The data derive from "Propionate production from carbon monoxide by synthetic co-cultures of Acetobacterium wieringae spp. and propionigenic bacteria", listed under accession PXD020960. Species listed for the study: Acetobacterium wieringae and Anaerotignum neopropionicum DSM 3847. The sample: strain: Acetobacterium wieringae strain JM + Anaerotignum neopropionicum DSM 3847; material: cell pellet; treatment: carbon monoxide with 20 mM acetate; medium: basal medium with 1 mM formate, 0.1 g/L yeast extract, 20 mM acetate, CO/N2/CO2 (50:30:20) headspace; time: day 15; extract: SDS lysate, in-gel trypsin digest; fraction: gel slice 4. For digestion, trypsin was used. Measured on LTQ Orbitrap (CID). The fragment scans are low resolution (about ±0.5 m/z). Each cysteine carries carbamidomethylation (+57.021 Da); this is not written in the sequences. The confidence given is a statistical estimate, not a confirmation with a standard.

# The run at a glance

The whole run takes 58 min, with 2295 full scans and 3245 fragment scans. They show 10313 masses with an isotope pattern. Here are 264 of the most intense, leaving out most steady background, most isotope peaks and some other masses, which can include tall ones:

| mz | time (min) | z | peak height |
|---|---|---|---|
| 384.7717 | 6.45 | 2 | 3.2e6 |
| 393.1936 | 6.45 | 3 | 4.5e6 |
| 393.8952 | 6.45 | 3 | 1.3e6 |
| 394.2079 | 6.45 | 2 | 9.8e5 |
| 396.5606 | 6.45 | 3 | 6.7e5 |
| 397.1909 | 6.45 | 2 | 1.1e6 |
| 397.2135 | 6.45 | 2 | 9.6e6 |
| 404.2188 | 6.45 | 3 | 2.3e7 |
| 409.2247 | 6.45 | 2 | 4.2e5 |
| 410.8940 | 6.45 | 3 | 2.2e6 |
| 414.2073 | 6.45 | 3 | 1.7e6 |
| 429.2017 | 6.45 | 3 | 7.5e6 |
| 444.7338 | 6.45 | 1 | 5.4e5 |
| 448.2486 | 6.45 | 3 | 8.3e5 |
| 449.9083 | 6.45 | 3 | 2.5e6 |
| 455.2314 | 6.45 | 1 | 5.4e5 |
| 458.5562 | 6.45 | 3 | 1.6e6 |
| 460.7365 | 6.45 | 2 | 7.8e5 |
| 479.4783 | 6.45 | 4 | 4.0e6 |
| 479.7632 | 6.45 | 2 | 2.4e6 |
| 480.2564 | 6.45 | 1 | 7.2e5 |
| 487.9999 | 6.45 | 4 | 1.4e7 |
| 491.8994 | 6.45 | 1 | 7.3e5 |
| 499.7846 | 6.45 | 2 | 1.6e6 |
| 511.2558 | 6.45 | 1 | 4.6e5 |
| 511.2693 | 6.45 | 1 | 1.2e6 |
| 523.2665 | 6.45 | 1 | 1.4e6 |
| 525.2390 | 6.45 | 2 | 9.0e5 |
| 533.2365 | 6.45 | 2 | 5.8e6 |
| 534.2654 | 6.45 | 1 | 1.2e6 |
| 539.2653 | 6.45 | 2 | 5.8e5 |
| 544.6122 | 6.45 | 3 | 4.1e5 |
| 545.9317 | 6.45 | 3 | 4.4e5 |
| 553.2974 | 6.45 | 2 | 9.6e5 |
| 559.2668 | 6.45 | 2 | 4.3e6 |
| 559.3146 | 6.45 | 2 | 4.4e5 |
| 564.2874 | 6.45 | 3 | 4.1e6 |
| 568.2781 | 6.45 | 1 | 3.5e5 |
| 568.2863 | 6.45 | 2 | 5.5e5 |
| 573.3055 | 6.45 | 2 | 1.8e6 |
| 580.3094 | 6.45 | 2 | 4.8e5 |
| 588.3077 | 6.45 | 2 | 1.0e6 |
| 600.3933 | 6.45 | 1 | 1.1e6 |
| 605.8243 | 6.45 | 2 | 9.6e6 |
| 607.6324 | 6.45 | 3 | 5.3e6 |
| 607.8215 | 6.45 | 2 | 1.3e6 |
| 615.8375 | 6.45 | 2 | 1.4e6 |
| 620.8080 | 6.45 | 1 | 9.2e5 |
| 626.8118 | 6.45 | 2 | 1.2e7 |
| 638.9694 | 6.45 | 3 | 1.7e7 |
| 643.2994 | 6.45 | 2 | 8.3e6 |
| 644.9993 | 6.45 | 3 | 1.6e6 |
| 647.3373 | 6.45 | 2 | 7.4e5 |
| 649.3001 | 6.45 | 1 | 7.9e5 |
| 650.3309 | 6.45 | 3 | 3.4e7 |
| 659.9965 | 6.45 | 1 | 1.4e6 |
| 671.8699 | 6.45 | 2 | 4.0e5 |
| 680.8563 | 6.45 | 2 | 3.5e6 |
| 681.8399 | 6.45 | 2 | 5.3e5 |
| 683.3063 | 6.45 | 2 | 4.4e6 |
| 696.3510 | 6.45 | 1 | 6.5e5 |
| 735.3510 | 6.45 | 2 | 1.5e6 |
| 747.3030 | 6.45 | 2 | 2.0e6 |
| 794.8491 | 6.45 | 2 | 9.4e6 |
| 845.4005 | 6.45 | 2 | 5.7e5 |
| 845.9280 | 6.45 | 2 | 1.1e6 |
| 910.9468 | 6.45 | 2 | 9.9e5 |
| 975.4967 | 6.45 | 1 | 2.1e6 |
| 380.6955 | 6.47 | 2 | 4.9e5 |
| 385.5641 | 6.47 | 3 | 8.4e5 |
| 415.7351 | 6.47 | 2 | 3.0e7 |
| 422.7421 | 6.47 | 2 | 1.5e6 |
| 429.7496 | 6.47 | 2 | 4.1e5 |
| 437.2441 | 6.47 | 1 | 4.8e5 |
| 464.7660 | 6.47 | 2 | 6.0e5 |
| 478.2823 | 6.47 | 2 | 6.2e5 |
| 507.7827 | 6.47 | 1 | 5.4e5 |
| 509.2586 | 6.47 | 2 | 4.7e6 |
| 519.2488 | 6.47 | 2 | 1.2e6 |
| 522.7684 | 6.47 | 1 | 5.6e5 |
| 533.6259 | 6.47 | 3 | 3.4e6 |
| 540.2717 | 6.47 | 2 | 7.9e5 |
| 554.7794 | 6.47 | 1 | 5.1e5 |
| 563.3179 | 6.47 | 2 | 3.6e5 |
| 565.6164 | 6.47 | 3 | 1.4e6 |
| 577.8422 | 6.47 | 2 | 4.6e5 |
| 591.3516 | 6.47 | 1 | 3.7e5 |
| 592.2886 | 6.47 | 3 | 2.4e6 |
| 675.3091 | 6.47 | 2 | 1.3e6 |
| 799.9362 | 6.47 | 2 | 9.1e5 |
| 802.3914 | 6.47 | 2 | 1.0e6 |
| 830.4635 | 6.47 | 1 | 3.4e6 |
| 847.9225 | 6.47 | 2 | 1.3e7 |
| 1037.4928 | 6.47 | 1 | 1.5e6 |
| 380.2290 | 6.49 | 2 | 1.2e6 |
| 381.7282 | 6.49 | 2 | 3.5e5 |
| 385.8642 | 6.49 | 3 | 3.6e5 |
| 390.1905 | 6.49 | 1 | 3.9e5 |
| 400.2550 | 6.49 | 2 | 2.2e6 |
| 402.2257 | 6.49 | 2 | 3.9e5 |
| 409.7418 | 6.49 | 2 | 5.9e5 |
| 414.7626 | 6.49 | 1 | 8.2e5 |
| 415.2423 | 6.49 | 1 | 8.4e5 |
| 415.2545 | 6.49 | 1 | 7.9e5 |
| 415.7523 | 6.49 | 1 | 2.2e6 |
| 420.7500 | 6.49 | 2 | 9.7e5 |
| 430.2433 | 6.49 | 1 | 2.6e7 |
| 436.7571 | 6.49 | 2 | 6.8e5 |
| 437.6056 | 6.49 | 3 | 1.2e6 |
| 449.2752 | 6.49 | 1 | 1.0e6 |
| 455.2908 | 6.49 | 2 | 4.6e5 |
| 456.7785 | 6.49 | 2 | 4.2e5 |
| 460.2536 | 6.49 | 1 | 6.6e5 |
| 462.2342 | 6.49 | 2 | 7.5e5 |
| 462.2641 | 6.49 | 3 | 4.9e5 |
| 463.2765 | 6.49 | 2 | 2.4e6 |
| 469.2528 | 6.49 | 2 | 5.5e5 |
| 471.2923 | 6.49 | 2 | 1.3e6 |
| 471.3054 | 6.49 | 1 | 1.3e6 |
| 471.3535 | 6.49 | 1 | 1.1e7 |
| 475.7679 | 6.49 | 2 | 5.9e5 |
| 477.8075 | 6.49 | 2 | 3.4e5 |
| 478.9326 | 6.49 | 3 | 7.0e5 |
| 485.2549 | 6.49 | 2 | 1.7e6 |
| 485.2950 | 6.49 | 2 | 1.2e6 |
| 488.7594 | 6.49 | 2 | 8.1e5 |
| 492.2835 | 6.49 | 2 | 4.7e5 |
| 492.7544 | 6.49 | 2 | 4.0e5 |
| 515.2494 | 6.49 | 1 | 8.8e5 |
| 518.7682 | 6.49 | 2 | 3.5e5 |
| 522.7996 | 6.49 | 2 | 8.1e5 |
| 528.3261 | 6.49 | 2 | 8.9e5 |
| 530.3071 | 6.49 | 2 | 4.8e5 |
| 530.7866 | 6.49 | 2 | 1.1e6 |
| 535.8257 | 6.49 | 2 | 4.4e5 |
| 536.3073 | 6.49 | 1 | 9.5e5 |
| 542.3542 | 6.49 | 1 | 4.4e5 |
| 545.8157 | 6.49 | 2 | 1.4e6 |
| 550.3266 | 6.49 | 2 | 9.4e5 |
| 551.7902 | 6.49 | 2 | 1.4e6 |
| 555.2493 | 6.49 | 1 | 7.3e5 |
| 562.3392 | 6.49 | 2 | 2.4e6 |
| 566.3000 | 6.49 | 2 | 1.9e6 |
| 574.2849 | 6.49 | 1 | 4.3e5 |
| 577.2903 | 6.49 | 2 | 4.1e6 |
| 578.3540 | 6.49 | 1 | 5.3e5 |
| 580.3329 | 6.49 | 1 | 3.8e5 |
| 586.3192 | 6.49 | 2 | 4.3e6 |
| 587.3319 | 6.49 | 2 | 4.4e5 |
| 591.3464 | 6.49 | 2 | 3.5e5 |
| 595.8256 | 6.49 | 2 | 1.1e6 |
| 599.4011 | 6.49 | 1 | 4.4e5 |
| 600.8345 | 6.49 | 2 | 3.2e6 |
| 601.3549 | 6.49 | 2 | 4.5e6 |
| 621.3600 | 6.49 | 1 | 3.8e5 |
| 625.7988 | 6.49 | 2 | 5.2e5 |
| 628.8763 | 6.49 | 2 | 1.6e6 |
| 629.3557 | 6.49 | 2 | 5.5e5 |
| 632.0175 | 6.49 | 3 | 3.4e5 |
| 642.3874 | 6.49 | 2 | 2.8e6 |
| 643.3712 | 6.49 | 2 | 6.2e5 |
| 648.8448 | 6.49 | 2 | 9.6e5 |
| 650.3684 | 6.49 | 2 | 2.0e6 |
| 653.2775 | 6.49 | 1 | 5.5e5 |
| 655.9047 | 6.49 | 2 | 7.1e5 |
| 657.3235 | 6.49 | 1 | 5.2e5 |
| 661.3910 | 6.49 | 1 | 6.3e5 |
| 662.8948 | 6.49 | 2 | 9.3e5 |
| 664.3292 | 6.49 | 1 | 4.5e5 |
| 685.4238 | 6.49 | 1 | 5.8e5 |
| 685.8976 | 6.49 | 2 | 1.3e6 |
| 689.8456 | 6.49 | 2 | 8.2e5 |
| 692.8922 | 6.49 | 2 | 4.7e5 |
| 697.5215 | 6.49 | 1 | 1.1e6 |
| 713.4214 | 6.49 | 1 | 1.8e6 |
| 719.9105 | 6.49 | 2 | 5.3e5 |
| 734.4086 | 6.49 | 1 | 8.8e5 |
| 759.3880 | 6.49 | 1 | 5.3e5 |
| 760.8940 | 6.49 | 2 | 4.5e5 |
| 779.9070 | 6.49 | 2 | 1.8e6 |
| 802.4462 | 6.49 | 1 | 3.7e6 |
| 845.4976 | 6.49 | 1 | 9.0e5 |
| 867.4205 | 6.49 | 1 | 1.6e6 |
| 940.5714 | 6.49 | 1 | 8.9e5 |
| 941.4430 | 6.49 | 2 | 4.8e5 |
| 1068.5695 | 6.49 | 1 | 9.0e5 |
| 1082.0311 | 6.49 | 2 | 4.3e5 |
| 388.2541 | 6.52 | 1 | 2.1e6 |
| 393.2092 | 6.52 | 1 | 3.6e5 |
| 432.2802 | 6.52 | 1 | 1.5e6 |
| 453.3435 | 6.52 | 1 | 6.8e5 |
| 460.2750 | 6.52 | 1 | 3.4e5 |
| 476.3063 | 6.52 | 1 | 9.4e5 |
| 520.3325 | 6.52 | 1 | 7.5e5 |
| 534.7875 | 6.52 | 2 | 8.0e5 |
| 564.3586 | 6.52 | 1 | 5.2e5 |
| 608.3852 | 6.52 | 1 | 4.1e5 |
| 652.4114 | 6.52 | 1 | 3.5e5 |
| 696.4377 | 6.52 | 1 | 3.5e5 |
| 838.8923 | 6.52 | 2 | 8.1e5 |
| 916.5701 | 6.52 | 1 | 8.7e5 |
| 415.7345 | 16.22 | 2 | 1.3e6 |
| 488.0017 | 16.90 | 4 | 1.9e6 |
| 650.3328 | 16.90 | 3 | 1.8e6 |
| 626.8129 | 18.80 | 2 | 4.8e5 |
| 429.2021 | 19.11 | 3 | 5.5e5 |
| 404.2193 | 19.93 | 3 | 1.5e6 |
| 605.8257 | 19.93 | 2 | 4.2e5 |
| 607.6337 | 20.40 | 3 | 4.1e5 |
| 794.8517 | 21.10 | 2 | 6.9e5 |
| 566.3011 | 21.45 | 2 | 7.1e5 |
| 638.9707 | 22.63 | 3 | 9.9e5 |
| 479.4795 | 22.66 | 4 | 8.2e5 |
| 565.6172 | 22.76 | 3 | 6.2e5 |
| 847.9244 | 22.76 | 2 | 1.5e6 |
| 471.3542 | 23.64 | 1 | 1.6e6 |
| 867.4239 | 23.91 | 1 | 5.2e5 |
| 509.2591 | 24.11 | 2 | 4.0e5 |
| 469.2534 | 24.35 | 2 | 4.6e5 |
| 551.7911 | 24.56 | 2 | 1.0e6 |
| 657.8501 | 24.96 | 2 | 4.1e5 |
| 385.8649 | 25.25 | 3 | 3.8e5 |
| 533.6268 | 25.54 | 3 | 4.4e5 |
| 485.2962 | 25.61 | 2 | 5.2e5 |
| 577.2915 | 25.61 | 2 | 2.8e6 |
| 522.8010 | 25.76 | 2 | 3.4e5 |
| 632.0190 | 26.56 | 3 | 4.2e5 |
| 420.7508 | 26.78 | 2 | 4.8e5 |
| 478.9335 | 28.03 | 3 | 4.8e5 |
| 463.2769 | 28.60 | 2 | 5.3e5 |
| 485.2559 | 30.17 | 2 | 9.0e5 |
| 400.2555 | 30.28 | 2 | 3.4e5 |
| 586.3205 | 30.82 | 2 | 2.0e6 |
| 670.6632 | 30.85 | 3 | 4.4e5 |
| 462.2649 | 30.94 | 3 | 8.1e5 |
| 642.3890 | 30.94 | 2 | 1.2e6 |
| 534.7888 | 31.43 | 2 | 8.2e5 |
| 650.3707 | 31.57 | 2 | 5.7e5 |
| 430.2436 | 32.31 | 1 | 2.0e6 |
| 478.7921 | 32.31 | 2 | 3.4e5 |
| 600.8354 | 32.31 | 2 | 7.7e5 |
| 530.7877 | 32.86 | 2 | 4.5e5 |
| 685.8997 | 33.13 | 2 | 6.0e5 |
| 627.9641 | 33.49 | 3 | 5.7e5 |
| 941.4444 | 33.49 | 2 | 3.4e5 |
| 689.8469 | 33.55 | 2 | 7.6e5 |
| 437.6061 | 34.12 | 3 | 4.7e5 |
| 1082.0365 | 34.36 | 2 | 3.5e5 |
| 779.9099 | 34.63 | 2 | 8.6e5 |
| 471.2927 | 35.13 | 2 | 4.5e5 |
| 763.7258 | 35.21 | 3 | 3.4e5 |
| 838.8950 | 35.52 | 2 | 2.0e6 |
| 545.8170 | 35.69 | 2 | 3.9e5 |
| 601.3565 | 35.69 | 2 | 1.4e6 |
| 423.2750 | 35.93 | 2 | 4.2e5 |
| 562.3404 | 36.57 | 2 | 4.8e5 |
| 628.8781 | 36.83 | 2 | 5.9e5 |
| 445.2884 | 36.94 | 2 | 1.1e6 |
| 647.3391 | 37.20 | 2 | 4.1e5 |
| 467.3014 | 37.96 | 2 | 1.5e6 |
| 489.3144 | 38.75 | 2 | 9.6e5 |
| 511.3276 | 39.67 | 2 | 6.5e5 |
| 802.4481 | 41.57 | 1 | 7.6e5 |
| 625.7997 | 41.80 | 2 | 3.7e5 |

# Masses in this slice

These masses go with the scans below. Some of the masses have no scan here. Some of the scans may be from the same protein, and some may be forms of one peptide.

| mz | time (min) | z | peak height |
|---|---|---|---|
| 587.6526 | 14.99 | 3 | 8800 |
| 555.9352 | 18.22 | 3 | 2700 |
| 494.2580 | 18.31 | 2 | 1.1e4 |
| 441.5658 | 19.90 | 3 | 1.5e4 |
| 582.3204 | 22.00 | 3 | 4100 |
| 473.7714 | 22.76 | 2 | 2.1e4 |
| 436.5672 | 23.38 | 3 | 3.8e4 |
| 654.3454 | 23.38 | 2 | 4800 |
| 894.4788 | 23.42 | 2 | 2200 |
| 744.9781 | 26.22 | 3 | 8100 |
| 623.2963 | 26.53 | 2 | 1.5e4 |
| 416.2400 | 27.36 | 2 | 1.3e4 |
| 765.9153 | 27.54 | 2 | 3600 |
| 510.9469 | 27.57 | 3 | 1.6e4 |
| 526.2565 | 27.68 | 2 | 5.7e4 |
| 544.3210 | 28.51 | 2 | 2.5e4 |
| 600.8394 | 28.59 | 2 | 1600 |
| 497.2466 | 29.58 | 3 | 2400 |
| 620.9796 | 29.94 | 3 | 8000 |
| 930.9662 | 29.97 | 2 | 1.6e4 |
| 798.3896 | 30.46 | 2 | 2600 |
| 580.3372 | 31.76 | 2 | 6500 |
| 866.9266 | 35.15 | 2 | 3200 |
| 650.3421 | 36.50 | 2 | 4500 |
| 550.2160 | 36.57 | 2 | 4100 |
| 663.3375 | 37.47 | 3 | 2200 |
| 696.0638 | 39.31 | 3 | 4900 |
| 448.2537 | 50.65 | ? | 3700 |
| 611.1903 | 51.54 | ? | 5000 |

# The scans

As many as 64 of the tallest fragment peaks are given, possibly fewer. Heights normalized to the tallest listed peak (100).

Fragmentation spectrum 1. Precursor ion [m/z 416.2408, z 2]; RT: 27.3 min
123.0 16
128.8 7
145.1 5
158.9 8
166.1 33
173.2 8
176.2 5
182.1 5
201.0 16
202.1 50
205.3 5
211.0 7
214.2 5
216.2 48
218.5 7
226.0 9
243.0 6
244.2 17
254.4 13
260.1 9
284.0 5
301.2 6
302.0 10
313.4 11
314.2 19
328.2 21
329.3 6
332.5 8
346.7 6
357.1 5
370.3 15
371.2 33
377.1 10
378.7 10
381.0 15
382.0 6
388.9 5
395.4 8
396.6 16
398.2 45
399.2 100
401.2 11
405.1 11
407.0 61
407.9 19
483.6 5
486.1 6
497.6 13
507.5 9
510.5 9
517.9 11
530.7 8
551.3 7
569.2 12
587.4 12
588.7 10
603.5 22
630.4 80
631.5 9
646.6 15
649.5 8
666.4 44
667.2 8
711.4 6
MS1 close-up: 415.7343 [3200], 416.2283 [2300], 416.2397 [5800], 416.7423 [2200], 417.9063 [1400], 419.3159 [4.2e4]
Rank 1: no peptide assigned

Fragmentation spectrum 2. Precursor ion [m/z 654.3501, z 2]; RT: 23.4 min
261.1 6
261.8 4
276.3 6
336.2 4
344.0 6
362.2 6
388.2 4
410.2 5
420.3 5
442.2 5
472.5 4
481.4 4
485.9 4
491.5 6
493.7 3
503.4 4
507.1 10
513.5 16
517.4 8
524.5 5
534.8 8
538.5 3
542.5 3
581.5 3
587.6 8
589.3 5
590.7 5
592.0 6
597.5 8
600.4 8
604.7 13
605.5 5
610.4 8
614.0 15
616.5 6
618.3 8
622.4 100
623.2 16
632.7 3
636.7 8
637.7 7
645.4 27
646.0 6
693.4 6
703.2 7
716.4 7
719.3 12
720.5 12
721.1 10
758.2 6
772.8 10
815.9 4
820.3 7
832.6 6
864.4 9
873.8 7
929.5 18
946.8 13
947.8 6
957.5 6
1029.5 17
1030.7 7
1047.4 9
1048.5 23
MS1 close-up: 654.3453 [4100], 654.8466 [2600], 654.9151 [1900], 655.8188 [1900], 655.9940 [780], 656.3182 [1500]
Rank 1: M(ox)LTNISEDLKK
Match probability: 0.99
Runners-up: none in contention
Matched peaks: 645.4 is precursor-H2O++, 929.5 is y8-NH3+, 1029.5 is y9-H2O+, 719.3 is y6+, 1047.4 is y9+, 1030.7 is y9-H2O+ M+1, 362.2 is b3+, 261.1 is b2+, 344.0 is b3-H2O+, 589.3 is b5+, 388.2 is y3+, 503.4 is y4+

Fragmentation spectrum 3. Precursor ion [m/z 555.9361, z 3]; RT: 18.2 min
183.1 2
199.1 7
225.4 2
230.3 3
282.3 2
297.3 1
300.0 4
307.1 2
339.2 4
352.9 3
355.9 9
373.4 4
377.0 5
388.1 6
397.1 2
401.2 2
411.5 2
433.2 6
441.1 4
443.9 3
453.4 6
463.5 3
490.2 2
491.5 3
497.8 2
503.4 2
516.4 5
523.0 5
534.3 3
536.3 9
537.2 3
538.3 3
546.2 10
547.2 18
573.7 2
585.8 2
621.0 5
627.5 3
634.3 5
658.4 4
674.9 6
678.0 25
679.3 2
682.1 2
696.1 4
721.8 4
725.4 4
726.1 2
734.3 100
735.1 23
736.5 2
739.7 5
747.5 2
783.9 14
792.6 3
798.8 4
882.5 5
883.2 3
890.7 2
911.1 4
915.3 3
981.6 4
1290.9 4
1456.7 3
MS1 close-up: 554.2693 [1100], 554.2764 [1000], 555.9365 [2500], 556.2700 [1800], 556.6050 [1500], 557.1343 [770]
Rank 1: VVINM(ox)GLGDCKDNSK
Match probability: 0.99
Runners-up: none in contention
Matched peaks: 734.3 is y13++, 678.0 is y12++, 547.2 is y10++, 783.9 is y14++, 199.1 is b2+, 621.0 is y11++, 915.3 is b9+

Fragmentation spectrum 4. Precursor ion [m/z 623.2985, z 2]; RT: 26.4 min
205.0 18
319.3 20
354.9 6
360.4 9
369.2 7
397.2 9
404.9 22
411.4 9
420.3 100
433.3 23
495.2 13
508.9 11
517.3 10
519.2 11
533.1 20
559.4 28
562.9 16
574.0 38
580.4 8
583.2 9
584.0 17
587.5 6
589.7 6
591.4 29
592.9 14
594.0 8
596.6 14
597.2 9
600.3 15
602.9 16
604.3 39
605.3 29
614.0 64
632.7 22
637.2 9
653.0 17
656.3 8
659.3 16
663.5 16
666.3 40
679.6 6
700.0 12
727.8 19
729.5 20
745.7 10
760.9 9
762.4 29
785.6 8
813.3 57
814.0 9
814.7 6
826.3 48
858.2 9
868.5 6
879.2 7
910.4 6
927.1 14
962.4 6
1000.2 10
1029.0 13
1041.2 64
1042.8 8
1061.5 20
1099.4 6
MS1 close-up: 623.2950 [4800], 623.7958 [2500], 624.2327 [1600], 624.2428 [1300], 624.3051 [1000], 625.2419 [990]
Rank 1: GM(ox)DIM(ox)FVTTAK
Match probability: 0.99
Runners-up: none in contention
Matched peaks: 420.3 is y4+, 1041.2 is y9+, 614.0 is precursor-H2O++, 813.3 is y7+, 826.3 is b7+, 666.3 is y6+, 433.3 is b4+, 319.3 is y3+, 205.0 is b2+, 927.1 is b8+, 519.2 is y5+, 910.4 is b8-NH3+, 1099.4 is b10+

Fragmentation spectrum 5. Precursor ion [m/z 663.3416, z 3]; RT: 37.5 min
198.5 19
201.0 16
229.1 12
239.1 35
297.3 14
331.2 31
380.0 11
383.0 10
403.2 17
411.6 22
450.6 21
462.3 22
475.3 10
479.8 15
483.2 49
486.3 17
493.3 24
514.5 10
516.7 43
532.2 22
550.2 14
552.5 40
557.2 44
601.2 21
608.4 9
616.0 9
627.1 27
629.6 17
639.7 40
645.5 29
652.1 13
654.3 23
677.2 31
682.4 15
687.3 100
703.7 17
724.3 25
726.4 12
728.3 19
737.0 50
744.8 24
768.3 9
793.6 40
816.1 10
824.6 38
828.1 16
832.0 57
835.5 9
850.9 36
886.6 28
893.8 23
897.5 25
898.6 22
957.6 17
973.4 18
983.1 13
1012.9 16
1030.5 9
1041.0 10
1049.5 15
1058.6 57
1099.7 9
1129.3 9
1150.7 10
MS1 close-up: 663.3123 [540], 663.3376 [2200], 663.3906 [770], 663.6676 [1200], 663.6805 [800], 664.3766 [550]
Rank 1: AAEMLEKDGIDAEVIDLR
Match probability: 0.99
Runners-up: none in contention
Matched peaks: 687.3 is b13++, 1058.6 is b10+, 737.0 is b14++ or y13++, 516.7 is y4+, 793.6 is b15++ or y14++, 645.5 is b6+, 744.8 is y6+, 728.3 is b14-H2O++ or y13-H2O++

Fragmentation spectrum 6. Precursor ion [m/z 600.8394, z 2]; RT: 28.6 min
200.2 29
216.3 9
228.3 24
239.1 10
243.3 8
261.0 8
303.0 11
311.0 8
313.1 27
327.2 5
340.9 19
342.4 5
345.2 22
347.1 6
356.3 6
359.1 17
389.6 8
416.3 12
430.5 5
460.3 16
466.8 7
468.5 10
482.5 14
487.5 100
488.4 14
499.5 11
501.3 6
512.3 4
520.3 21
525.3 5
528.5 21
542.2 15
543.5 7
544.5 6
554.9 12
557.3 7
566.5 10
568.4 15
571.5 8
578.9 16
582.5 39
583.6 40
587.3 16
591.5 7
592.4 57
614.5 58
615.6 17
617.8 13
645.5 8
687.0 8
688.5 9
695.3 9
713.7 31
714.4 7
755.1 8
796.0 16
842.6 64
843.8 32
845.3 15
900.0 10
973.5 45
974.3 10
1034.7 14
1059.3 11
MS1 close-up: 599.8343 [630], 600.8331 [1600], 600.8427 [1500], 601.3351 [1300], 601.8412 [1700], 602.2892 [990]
Rank 1: NIMEVPKLEK
Match probability: 0.99
Runners-up: none in contention
Matched peaks: 487.5 is y8++, 842.6 is y7+, 614.5 is y5+, 973.5 is y8+, 713.7 is y6+, 200.2 is a2+, 228.3 is b2+, 359.1 is b3+, 615.6 is y5+ M+1, 460.3 is a4+, 587.3 is b5+, 974.3 is y8+ M+1, 342.4 is b3-NH3+

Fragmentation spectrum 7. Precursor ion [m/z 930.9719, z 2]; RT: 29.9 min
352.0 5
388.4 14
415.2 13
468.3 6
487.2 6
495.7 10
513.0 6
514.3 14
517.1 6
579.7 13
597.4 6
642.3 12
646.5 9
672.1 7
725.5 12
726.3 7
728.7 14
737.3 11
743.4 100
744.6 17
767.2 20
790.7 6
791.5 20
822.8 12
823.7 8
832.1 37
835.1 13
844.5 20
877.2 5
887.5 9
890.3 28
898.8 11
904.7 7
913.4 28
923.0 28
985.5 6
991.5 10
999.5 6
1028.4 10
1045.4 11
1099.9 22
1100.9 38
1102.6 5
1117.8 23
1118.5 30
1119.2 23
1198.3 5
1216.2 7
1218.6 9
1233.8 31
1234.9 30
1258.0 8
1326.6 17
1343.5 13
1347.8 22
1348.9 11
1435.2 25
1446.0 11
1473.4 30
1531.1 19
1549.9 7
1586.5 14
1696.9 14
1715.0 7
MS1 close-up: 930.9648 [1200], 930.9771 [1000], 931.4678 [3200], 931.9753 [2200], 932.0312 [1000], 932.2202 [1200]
Rank 1: VVIDSLDQM(ox)TPEELQK
Match probability: 0.99
Runners-up: none in contention
Matched peaks: 743.4 is y6+, 832.1 is y14++, 1118.5 is b10+, 1473.4 is b13+, 1347.8 is y11+, 844.5 is y7+, 744.6 is y6+ M+1, 1326.6 is b12-H2O+, 514.3 is b5+, 388.4 is y3+, 1696.9 is b15-H2O+, 725.5 is y6-H2O+, 1348.9 is y11+ M+1, 991.5 is y8+, 646.5 is y5+, 1549.9 is y13+, 1715.0 is b15+, 517.1 is y4+, 487.2 is y8-H2O++, 999.5 is b9-H2O+, 1102.6 is y9-NH3+

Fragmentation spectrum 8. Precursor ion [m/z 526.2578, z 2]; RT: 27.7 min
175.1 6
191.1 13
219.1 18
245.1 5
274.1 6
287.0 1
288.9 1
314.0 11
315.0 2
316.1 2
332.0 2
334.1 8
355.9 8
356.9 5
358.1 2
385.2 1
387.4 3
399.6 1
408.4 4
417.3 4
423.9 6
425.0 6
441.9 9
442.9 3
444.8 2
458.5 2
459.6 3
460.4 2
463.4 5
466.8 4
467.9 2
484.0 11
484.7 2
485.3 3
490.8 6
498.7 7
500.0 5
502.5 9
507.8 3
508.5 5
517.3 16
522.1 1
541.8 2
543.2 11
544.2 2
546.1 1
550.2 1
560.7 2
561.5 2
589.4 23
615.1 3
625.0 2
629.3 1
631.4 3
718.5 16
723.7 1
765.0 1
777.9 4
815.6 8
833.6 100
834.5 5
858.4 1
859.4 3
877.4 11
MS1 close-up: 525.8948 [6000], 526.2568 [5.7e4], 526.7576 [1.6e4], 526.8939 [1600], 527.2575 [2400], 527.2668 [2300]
Rank 1: AFDESDLVR
Match probability: 0.99
Runners-up: none in contention
Matched peaks: 833.6 is y7+, 589.4 is y5+, 219.1 is b2+, 718.5 is y6+, 517.3 is precursor-H2O++, 191.1 is a2+, 877.4 is b8+, 502.5 is y4+, 815.6 is y7-H2O+, 334.1 is b3+, 274.1 is y2+, 175.1 is y1+, 490.8 is y8++, 463.4 is b4+, 834.5 is y7+ M+1, 417.3 is y7++, 485.3 is y4-NH3+, 387.4 is y3+, 859.4 is b8-H2O+, 316.1 is b3-H2O+

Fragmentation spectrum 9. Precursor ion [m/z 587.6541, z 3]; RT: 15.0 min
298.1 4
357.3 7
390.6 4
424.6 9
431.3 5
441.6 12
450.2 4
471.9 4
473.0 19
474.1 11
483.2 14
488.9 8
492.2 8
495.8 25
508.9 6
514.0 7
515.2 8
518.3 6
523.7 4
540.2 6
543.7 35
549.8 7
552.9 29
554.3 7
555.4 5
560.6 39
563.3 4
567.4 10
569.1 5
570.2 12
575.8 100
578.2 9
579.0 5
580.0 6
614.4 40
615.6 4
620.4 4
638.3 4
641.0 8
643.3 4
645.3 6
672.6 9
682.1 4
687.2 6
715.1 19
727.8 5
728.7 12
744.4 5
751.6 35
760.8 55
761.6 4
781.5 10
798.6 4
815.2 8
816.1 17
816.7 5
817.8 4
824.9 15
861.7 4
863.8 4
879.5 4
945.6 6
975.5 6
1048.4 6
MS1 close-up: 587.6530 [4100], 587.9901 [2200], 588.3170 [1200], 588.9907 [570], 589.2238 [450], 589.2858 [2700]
Rank 1: IKDKLEAM(ox)TTAAPVEK
Match probability: 0.99
Runners-up: none in contention
Matched peaks: 760.8 is y14++, 614.4 is y6+, 751.6 is y14-H2O++, 715.1 is y7+, 473.0 is b8++ or y9-H2O++, 781.5 is b7-NH3+, 515.2 is b9-NH3++ or b9-H2O++, 645.3 is b12++, 945.6 is b8+, 523.7 is b9++, 615.6 is y6+ M+1

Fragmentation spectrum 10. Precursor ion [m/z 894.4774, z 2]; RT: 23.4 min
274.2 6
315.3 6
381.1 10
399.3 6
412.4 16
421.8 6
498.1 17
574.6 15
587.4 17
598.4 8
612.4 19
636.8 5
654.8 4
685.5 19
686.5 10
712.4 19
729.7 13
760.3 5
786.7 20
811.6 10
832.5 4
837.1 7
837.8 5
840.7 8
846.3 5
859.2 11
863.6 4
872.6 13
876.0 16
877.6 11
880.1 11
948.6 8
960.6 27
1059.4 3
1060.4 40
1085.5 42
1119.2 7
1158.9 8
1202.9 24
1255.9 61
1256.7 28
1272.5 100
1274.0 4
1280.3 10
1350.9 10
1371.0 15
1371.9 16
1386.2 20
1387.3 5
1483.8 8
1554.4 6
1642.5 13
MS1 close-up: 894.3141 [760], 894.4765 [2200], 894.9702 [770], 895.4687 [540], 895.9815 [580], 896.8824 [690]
Rank 1: DTVTVNVVKEETAPSAK
Match probability: 0.99
Runners-up: none in contention
Matched peaks: 1272.5 is y12+, 1255.9 is y12-NH3+, 1085.5 is b10+, 1256.7 is y12-NH3+ M+1, 960.6 is y9+, 786.7 is y15++, 612.4 is b6-H2O+, 685.5 is y7-H2O+, 712.4 is b7-NH3+, 1371.9 is y13+, 574.6 is y6+, 729.7 is b7+, 811.6 is b8-NH3+, 686.5 is y7-H2O+ M+1, 1483.8 is b14+, 1158.9 is y11+, 837.1 is y16++, 399.3 is b4-H2O+, 832.5 is y8+

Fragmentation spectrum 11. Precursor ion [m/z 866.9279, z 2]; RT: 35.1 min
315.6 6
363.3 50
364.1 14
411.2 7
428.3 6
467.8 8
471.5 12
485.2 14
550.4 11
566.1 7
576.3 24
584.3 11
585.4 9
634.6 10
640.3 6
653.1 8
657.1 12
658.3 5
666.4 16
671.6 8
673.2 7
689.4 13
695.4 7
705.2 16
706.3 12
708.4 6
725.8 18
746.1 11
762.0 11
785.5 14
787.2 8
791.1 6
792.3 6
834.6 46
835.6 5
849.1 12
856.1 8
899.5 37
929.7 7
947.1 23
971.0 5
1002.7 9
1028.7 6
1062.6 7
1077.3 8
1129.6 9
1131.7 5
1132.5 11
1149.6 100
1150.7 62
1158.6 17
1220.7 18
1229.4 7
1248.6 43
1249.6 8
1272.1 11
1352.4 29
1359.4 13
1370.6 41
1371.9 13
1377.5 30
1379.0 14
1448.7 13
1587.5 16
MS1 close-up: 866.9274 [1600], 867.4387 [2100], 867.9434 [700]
Rank 1: EIIEVSDLEENVSEK
Match probability: 0.99
Runners-up: none in contention
Matched peaks: 1149.6 is y10+, 1150.7 is y10+ M+1, 363.3 is y3+, 834.6 is y7+, 1248.6 is y11+, 1370.6 is b12+, 899.5 is b8+, 1377.5 is y12+, 576.3 is y5+, 705.2 is y6+, 485.2 is b4+, 364.1 is y3+ M+1, 689.4 is y12++, 1132.5 is y10-NH3+, 584.3 is b5+, 746.1 is y13++, 1129.6 is a10+, 1249.6 is y11+ M+1, 1062.6 is y9+, 1028.7 is b9+, 835.6 is y7+ M+1

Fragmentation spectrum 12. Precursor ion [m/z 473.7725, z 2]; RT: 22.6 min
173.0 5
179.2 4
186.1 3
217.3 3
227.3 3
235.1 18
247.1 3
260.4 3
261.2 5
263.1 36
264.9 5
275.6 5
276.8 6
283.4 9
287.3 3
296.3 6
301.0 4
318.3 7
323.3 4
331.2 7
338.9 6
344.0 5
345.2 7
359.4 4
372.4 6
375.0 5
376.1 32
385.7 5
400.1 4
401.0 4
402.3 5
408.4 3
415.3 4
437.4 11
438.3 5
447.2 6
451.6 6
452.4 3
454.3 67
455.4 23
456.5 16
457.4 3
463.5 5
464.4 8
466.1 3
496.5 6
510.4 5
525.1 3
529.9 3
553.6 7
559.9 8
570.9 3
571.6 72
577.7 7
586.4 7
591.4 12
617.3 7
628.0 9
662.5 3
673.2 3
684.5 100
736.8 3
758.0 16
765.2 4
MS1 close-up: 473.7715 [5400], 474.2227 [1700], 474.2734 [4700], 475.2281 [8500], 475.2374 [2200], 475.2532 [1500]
Rank 1: VYLVPGNGK
Match probability: 0.35
Runners-up: something unlisted, probability 0.65
Matched peaks: 684.5 is y7+, 571.6 is y6+, 263.1 is b2+, 376.1 is b3+, 235.1 is a2+, 318.3 is y3+

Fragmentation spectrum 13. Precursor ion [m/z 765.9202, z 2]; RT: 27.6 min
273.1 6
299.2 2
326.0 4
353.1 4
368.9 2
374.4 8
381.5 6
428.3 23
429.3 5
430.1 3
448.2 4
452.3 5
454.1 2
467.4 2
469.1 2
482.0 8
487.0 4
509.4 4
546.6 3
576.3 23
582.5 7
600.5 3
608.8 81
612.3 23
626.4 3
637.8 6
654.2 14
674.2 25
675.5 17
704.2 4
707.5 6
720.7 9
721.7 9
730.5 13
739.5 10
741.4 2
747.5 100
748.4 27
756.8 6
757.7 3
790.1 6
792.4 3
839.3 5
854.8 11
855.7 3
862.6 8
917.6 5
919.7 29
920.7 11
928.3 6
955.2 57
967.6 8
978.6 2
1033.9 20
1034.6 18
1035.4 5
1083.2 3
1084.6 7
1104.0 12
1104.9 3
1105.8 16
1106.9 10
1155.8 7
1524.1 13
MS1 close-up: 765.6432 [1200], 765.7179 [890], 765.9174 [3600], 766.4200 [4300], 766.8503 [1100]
Rank 1: ALLQADGDYRPALK
Match probability: 0.98
Runners-up: none in contention
Matched peaks: 747.5 is y6+, 919.7 is y8+, 748.4 is y6+ M+1, 674.2 is y12++, 612.3 is b6+, 428.3 is y4+, 1034.6 is y9+, 1105.8 is y10+, 730.5 is y6-NH3+ or y13++, 920.7 is y8+ M+1, 1106.9 is y10+ M+1, 862.6 is y7+, 1035.4 is y9+ M+1, 429.3 is y4+ M+1

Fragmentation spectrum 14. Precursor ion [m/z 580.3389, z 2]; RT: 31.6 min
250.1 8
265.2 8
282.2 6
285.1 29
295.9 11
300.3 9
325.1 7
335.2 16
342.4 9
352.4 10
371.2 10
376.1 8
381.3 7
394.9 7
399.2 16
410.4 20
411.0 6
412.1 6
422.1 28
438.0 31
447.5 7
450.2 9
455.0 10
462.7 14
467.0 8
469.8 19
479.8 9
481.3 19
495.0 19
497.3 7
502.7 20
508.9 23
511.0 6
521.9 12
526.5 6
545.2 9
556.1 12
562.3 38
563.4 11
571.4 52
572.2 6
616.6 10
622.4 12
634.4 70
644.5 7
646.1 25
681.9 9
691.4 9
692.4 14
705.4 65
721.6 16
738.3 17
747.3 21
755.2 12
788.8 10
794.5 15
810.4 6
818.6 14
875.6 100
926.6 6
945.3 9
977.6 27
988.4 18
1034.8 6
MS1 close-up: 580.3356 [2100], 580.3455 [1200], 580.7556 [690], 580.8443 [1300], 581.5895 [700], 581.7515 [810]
Rank 1: NGLGIAIVSTSK
Match probability: 0.99
Runners-up: none in contention
Matched peaks: 875.6 is y9+, 634.4 is y6+, 705.4 is y7+, 571.4 is precursor-H2O++, 438.0 is y9++ or b5-NH3+, 285.1 is b3+, 422.1 is y4+, 495.0 is y10++, 988.4 is y10+, 738.3 is b8+, 335.2 is y3+, 818.6 is y8+, 622.4 is b7-NH3+, 325.1 is b4-NH3+, 526.5 is b6+, 926.6 is b10+

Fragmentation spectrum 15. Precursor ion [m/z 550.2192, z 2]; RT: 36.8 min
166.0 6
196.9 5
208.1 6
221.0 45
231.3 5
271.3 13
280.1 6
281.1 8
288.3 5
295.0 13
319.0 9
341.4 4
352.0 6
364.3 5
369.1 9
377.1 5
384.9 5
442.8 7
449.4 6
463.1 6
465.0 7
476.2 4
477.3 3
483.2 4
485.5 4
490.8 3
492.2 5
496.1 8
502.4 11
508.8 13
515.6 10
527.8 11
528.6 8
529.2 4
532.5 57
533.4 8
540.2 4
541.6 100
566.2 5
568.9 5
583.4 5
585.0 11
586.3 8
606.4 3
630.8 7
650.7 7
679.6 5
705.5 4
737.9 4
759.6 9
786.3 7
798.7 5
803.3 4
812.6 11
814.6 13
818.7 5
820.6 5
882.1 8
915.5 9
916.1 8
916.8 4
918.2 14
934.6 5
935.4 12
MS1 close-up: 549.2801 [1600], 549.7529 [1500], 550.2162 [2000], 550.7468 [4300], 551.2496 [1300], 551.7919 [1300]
Rank 1: unidentified

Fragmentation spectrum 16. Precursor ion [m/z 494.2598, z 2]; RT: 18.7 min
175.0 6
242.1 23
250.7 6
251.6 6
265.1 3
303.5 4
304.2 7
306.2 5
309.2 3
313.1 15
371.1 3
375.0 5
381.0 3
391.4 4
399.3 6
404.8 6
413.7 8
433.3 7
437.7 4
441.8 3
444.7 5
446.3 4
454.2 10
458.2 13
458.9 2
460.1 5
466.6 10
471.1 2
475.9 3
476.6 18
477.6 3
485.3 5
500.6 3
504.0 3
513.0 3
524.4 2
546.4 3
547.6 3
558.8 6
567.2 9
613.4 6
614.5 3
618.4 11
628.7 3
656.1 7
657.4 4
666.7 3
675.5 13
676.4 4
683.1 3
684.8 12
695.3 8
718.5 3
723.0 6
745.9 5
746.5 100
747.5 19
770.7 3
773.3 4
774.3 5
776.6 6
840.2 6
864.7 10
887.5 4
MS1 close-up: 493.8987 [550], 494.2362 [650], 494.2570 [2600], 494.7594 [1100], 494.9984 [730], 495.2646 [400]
Rank 1: LQAELEER
Match probability: 0.99
Runners-up: none in contention
Matched peaks: 746.5 is y6+, 242.1 is b2+, 747.5 is y6+ M+1, 313.1 is b3+, 675.5 is y5+, 304.2 is y2+, 433.3 is y3+, 676.4 is y5+ M+1, 657.4 is y5-H2O+, 546.4 is y4+

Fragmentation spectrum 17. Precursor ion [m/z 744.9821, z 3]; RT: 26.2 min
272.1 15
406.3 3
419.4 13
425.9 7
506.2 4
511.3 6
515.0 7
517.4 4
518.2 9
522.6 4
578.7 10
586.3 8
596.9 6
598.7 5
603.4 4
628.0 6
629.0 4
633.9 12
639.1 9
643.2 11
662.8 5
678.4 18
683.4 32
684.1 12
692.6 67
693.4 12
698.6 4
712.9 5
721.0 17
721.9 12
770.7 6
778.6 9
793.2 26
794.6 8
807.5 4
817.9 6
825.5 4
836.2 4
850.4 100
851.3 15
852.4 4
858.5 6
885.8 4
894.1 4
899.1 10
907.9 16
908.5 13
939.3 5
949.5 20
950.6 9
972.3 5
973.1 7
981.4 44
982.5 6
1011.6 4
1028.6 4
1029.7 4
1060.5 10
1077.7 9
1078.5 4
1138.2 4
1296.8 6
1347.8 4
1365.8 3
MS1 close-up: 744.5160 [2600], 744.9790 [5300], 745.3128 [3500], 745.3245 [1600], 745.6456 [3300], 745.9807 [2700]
Rank 1: ECHAGCEIAQQVGDCVM(ox)PR
Match probability: 0.99
Runners-up: none in contention
Matched peaks: 850.4 is y7+, 692.6 is b12++, 981.4 is b17++, 683.4 is b12-H2O++, 793.2 is y6+, 949.5 is y8+, 678.4 is y5+, 721.0 is b13++, 907.9 is b16++, 272.1 is y2+ or b2-H2O+, 851.3 is y7+ M+1, 419.4 is y3+, 633.9 is b11-H2O++, 643.2 is b11++, 578.7 is b10++, 1060.5 is y9-NH3+, 899.1 is b16-H2O++, 1077.7 is y9+, 778.6 is b14++, 518.2 is y4+, 639.1 is y11++, 950.6 is y8+ M+1, 425.9 is y7++, 515.0 is b9++, 858.5 is b15++, 939.3 is b8-H2O+, 603.4 is y10++, 1028.6 is b9+

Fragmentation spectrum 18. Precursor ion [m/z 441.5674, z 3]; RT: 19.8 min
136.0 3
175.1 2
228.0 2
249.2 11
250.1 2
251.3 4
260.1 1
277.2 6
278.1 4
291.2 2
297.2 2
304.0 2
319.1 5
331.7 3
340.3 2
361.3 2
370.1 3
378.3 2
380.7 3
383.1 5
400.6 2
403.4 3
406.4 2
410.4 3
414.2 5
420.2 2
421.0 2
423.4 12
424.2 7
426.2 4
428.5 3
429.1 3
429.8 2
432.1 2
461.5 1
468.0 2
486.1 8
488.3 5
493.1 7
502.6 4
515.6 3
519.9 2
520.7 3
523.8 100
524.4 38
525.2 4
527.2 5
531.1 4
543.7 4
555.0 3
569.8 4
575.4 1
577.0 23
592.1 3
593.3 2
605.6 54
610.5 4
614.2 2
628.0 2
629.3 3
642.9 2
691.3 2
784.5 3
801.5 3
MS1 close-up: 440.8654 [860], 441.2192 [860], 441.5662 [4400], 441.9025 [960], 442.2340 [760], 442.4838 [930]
Rank 1: IYARPFADNQK
Match probability: 0.98
Runners-up: none in contention
Matched peaks: 523.8 is y9++, 605.6 is y10++, 249.2 is a2+, 486.1 is y4-H2O+ or b4-H2O+, 277.2 is b2+, 488.3 is y8++, 136.0 is Imm-Y

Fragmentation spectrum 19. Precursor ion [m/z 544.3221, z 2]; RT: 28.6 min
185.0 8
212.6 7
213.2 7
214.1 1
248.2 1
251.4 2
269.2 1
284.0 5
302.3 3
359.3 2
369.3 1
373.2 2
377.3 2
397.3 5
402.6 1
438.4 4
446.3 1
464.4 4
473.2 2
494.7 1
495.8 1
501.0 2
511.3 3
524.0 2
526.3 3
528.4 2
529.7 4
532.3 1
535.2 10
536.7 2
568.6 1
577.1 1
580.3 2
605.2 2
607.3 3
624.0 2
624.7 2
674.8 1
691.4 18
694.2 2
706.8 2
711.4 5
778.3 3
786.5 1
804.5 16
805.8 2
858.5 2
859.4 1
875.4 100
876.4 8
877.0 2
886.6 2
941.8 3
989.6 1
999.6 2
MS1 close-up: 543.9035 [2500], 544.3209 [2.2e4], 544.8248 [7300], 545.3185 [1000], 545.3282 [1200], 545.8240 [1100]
Rank 1: VIAINISETK
Match probability: 0.99
Runners-up: none in contention
Matched peaks: 875.4 is y8+, 691.4 is y6+, 804.5 is y7+, 535.2 is precursor-H2O++, 185.0 is a2+, 876.4 is y8+ M+1, 213.2 is b2+, 711.4 is b7+, 397.3 is b4+, 464.4 is y4+, 438.4 is y8++, 607.3 is b6-NH3+, 511.3 is b5+, 941.8 is b9+, 377.3 is y3+, 359.3 is y3-H2O+, 858.5 is y8-NH3+, 624.7 is b6+, 859.4 is y8-NH3+ M+1

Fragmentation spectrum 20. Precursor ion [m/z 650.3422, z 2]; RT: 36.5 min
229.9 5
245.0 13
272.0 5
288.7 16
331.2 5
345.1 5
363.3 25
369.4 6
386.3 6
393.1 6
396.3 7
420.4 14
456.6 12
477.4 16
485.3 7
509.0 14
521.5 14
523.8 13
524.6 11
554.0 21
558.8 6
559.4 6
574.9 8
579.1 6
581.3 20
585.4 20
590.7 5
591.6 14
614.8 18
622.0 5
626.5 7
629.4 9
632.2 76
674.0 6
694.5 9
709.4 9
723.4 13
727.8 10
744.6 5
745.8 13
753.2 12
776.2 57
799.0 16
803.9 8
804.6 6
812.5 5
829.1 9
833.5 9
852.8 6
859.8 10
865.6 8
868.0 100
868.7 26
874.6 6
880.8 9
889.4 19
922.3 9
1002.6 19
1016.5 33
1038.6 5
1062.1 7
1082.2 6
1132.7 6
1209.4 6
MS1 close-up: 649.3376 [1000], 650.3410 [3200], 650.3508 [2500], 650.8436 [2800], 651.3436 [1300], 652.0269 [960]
Rank 1: (pyro)-QVSLLGQESIDK
Match probability: 0.98
Runners-up: none in contention
Matched peaks: 776.2 is y7+, 581.3 is b6+, 1002.6 is y9+, 889.4 is y8+, 709.4 is b7+, 393.1 is b4-H2O+, 1038.6 is b10+

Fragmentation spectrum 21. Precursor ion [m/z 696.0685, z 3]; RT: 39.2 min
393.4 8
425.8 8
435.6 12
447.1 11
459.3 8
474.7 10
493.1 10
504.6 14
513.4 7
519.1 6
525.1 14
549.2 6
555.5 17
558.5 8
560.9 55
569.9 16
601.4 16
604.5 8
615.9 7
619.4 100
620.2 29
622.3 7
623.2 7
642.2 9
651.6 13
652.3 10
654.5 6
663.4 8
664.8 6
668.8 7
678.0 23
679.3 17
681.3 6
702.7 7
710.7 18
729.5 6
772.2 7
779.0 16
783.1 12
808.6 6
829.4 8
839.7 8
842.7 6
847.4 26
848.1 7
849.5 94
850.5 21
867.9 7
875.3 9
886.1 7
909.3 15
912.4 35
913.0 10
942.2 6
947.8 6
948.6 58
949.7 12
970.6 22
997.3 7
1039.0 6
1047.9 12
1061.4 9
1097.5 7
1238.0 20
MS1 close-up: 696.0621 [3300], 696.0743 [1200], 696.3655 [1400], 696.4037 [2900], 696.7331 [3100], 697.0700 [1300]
Rank 1: TTQKPVLAVSIVPEETFVK
Match probability: 0.99
Runners-up: none in contention
Matched peaks: 619.4 is b12++, 849.5 is y7+, 948.6 is y8+, 560.9 is b11-H2O++, 912.4 is b17-H2O++, 847.4 is b16++, 970.6 is b18++, 850.5 is y7+ M+1, 1238.0 is b12+, 569.9 is b11++, 504.6 is b10-H2O++, 949.7 is y8+ M+1, 393.4 is y3+, 839.7 is b8+, 459.3 is b4+, 513.4 is b10++

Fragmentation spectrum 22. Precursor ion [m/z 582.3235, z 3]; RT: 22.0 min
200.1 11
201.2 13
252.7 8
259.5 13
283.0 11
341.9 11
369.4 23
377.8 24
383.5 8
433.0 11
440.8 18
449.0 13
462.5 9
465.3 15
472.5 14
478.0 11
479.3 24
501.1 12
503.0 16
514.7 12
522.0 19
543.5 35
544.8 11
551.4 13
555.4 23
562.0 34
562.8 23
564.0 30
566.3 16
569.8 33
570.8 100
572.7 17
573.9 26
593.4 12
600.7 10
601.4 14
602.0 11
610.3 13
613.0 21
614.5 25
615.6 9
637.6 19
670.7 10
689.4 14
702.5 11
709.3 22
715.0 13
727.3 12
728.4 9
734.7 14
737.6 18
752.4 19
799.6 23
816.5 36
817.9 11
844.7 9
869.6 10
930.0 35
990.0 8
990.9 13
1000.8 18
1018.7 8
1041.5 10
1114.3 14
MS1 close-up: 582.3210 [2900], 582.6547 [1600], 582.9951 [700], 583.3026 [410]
Rank 1: IKDKLEAMTTAAPVEK
Match probability: 0.99
Runners-up: none in contention
Matched peaks: 816.5 is y8+ or y15++, 543.5 is y5+, 614.5 is y6+, 637.6 is b12++, 465.3 is b8++ or y9-H2O++, 472.5 is y4+, 602.0 is b11++, 615.6 is y6+ M+1, 1018.7 is y10+

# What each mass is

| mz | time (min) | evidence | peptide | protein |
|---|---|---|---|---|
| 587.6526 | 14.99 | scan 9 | IKDKLEAM(ox)TTAAPVEK | Poly(Hydroxyalcanoate) granule associated protein (Phasin) (A0A5D0WVH5) |
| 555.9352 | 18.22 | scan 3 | VVINM(ox)GLGDCKDNSK | rplE |
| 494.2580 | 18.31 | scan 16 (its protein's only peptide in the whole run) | LQAELEER | Nucleoid-associated protein ACWI_25740 (A0A1F2PGD7) (rests on one peptide) |
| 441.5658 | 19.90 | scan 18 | IYARPFADNQK | GNAT family N-acetyltransferase (A0A1F2PFF7) |
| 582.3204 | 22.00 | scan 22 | IKDKLEAMTTAAPVEK | Poly(Hydroxyalcanoate) granule associated protein (Phasin) (A0A5D0WVH5) |
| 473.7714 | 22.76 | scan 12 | VYLVPGNGK (only a guess) | rpsI, if the peptide is right |
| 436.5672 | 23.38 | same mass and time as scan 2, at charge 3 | M(ox)LTNISEDLKK | Poly(Hydroxyalcanoate) granule associated protein (Phasin) (A0A5D0WVH5) |
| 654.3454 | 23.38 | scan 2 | M(ox)LTNISEDLKK | Poly(Hydroxyalcanoate) granule associated protein (Phasin) (A0A5D0WVH5) |
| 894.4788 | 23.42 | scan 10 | DTVTVNVVKEETAPSAK | Poly(Hydroxyalcanoate) granule associated protein (Phasin) (A0A5D0WVH5) |
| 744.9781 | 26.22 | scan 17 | ECHAGCEIAQQVGDCVM(ox)PR | MOSC domain protein (A0A1F2PEA9) |
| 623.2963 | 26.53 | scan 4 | GM(ox)DIM(ox)FVTTAK | rplE |
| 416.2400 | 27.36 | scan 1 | unassigned | - |
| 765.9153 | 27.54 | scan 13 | ALLQADGDYRPALK | rpsI |
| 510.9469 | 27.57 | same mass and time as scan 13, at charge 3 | ALLQADGDYRPALK | rpsI |
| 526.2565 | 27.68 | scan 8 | AFDESDLVR | GNAT family N-acetyltransferase (A0A1F2PFF7) |
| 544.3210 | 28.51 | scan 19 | VIAINISETK | MOSC domain protein (A0A1F2PEA9) |
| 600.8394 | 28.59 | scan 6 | NIMEVPKLEK | rplE |
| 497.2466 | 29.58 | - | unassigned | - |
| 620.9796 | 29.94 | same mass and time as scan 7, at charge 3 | VVIDSLDQM(ox)TPEELQK | Poly(Hydroxyalcanoate) granule associated protein (Phasin) (A0A5D0WVH5) |
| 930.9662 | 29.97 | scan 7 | VVIDSLDQM(ox)TPEELQK | Poly(Hydroxyalcanoate) granule associated protein (Phasin) (A0A5D0WVH5) |
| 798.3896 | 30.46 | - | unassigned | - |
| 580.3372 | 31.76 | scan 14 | NGLGIAIVSTSK | rpsH |
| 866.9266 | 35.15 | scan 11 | EIIEVSDLEENVSEK | Poly(Hydroxyalcanoate) granule associated protein (Phasin) (A0A5D0WVH5) |
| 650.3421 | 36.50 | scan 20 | (pyro)-QVSLLGQESIDK | MOSC domain protein (A0A1F2PEA9) |
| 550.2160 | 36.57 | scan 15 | unassigned | - |
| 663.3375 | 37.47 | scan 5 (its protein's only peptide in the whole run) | AAEMLEKDGIDAEVIDLR | Alpha-ketoacid dehydrogenase subunit beta (A0A5D0WNH7) (rests on one peptide) |
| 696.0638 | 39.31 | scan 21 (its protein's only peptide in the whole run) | TTQKPVLAVSIVPEETFVK | znuA (rests on one peptide) |
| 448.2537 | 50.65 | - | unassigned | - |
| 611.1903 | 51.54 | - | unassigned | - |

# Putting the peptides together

- Scans 2, 7, 9, 10, 11 and 22: 5 peptides of Poly(Hydroxyalcanoate) granule associated protein (Phasin) (FXB42_01110, A0A5D0WVH5, Acetobacterium wieringae). These scans cover residues 1-11 and 62-125 of its 131 residues.
- Scans 3, 4 and 6: 3 peptides of Large ribosomal subunit protein uL5 (rplE, A0A1F2PKA6, Acetobacterium wieringae). These scans cover residues 24-48 and 151-161 of its 180 residues.
- Scans 8 and 18: 2 peptides of GNAT family N-acetyltransferase (ydaF_4, A0A1F2PFF7, Acetobacterium wieringae). These scans cover residues 112-131 of its 167 residues.
- Scans 17, 19 and 20: 3 peptides of MOSC domain protein (ACWI_35490, A0A1F2PEA9, Acetobacterium wieringae). These scans cover residues 5-14, 44-55 and 104-122 of its 145 residues.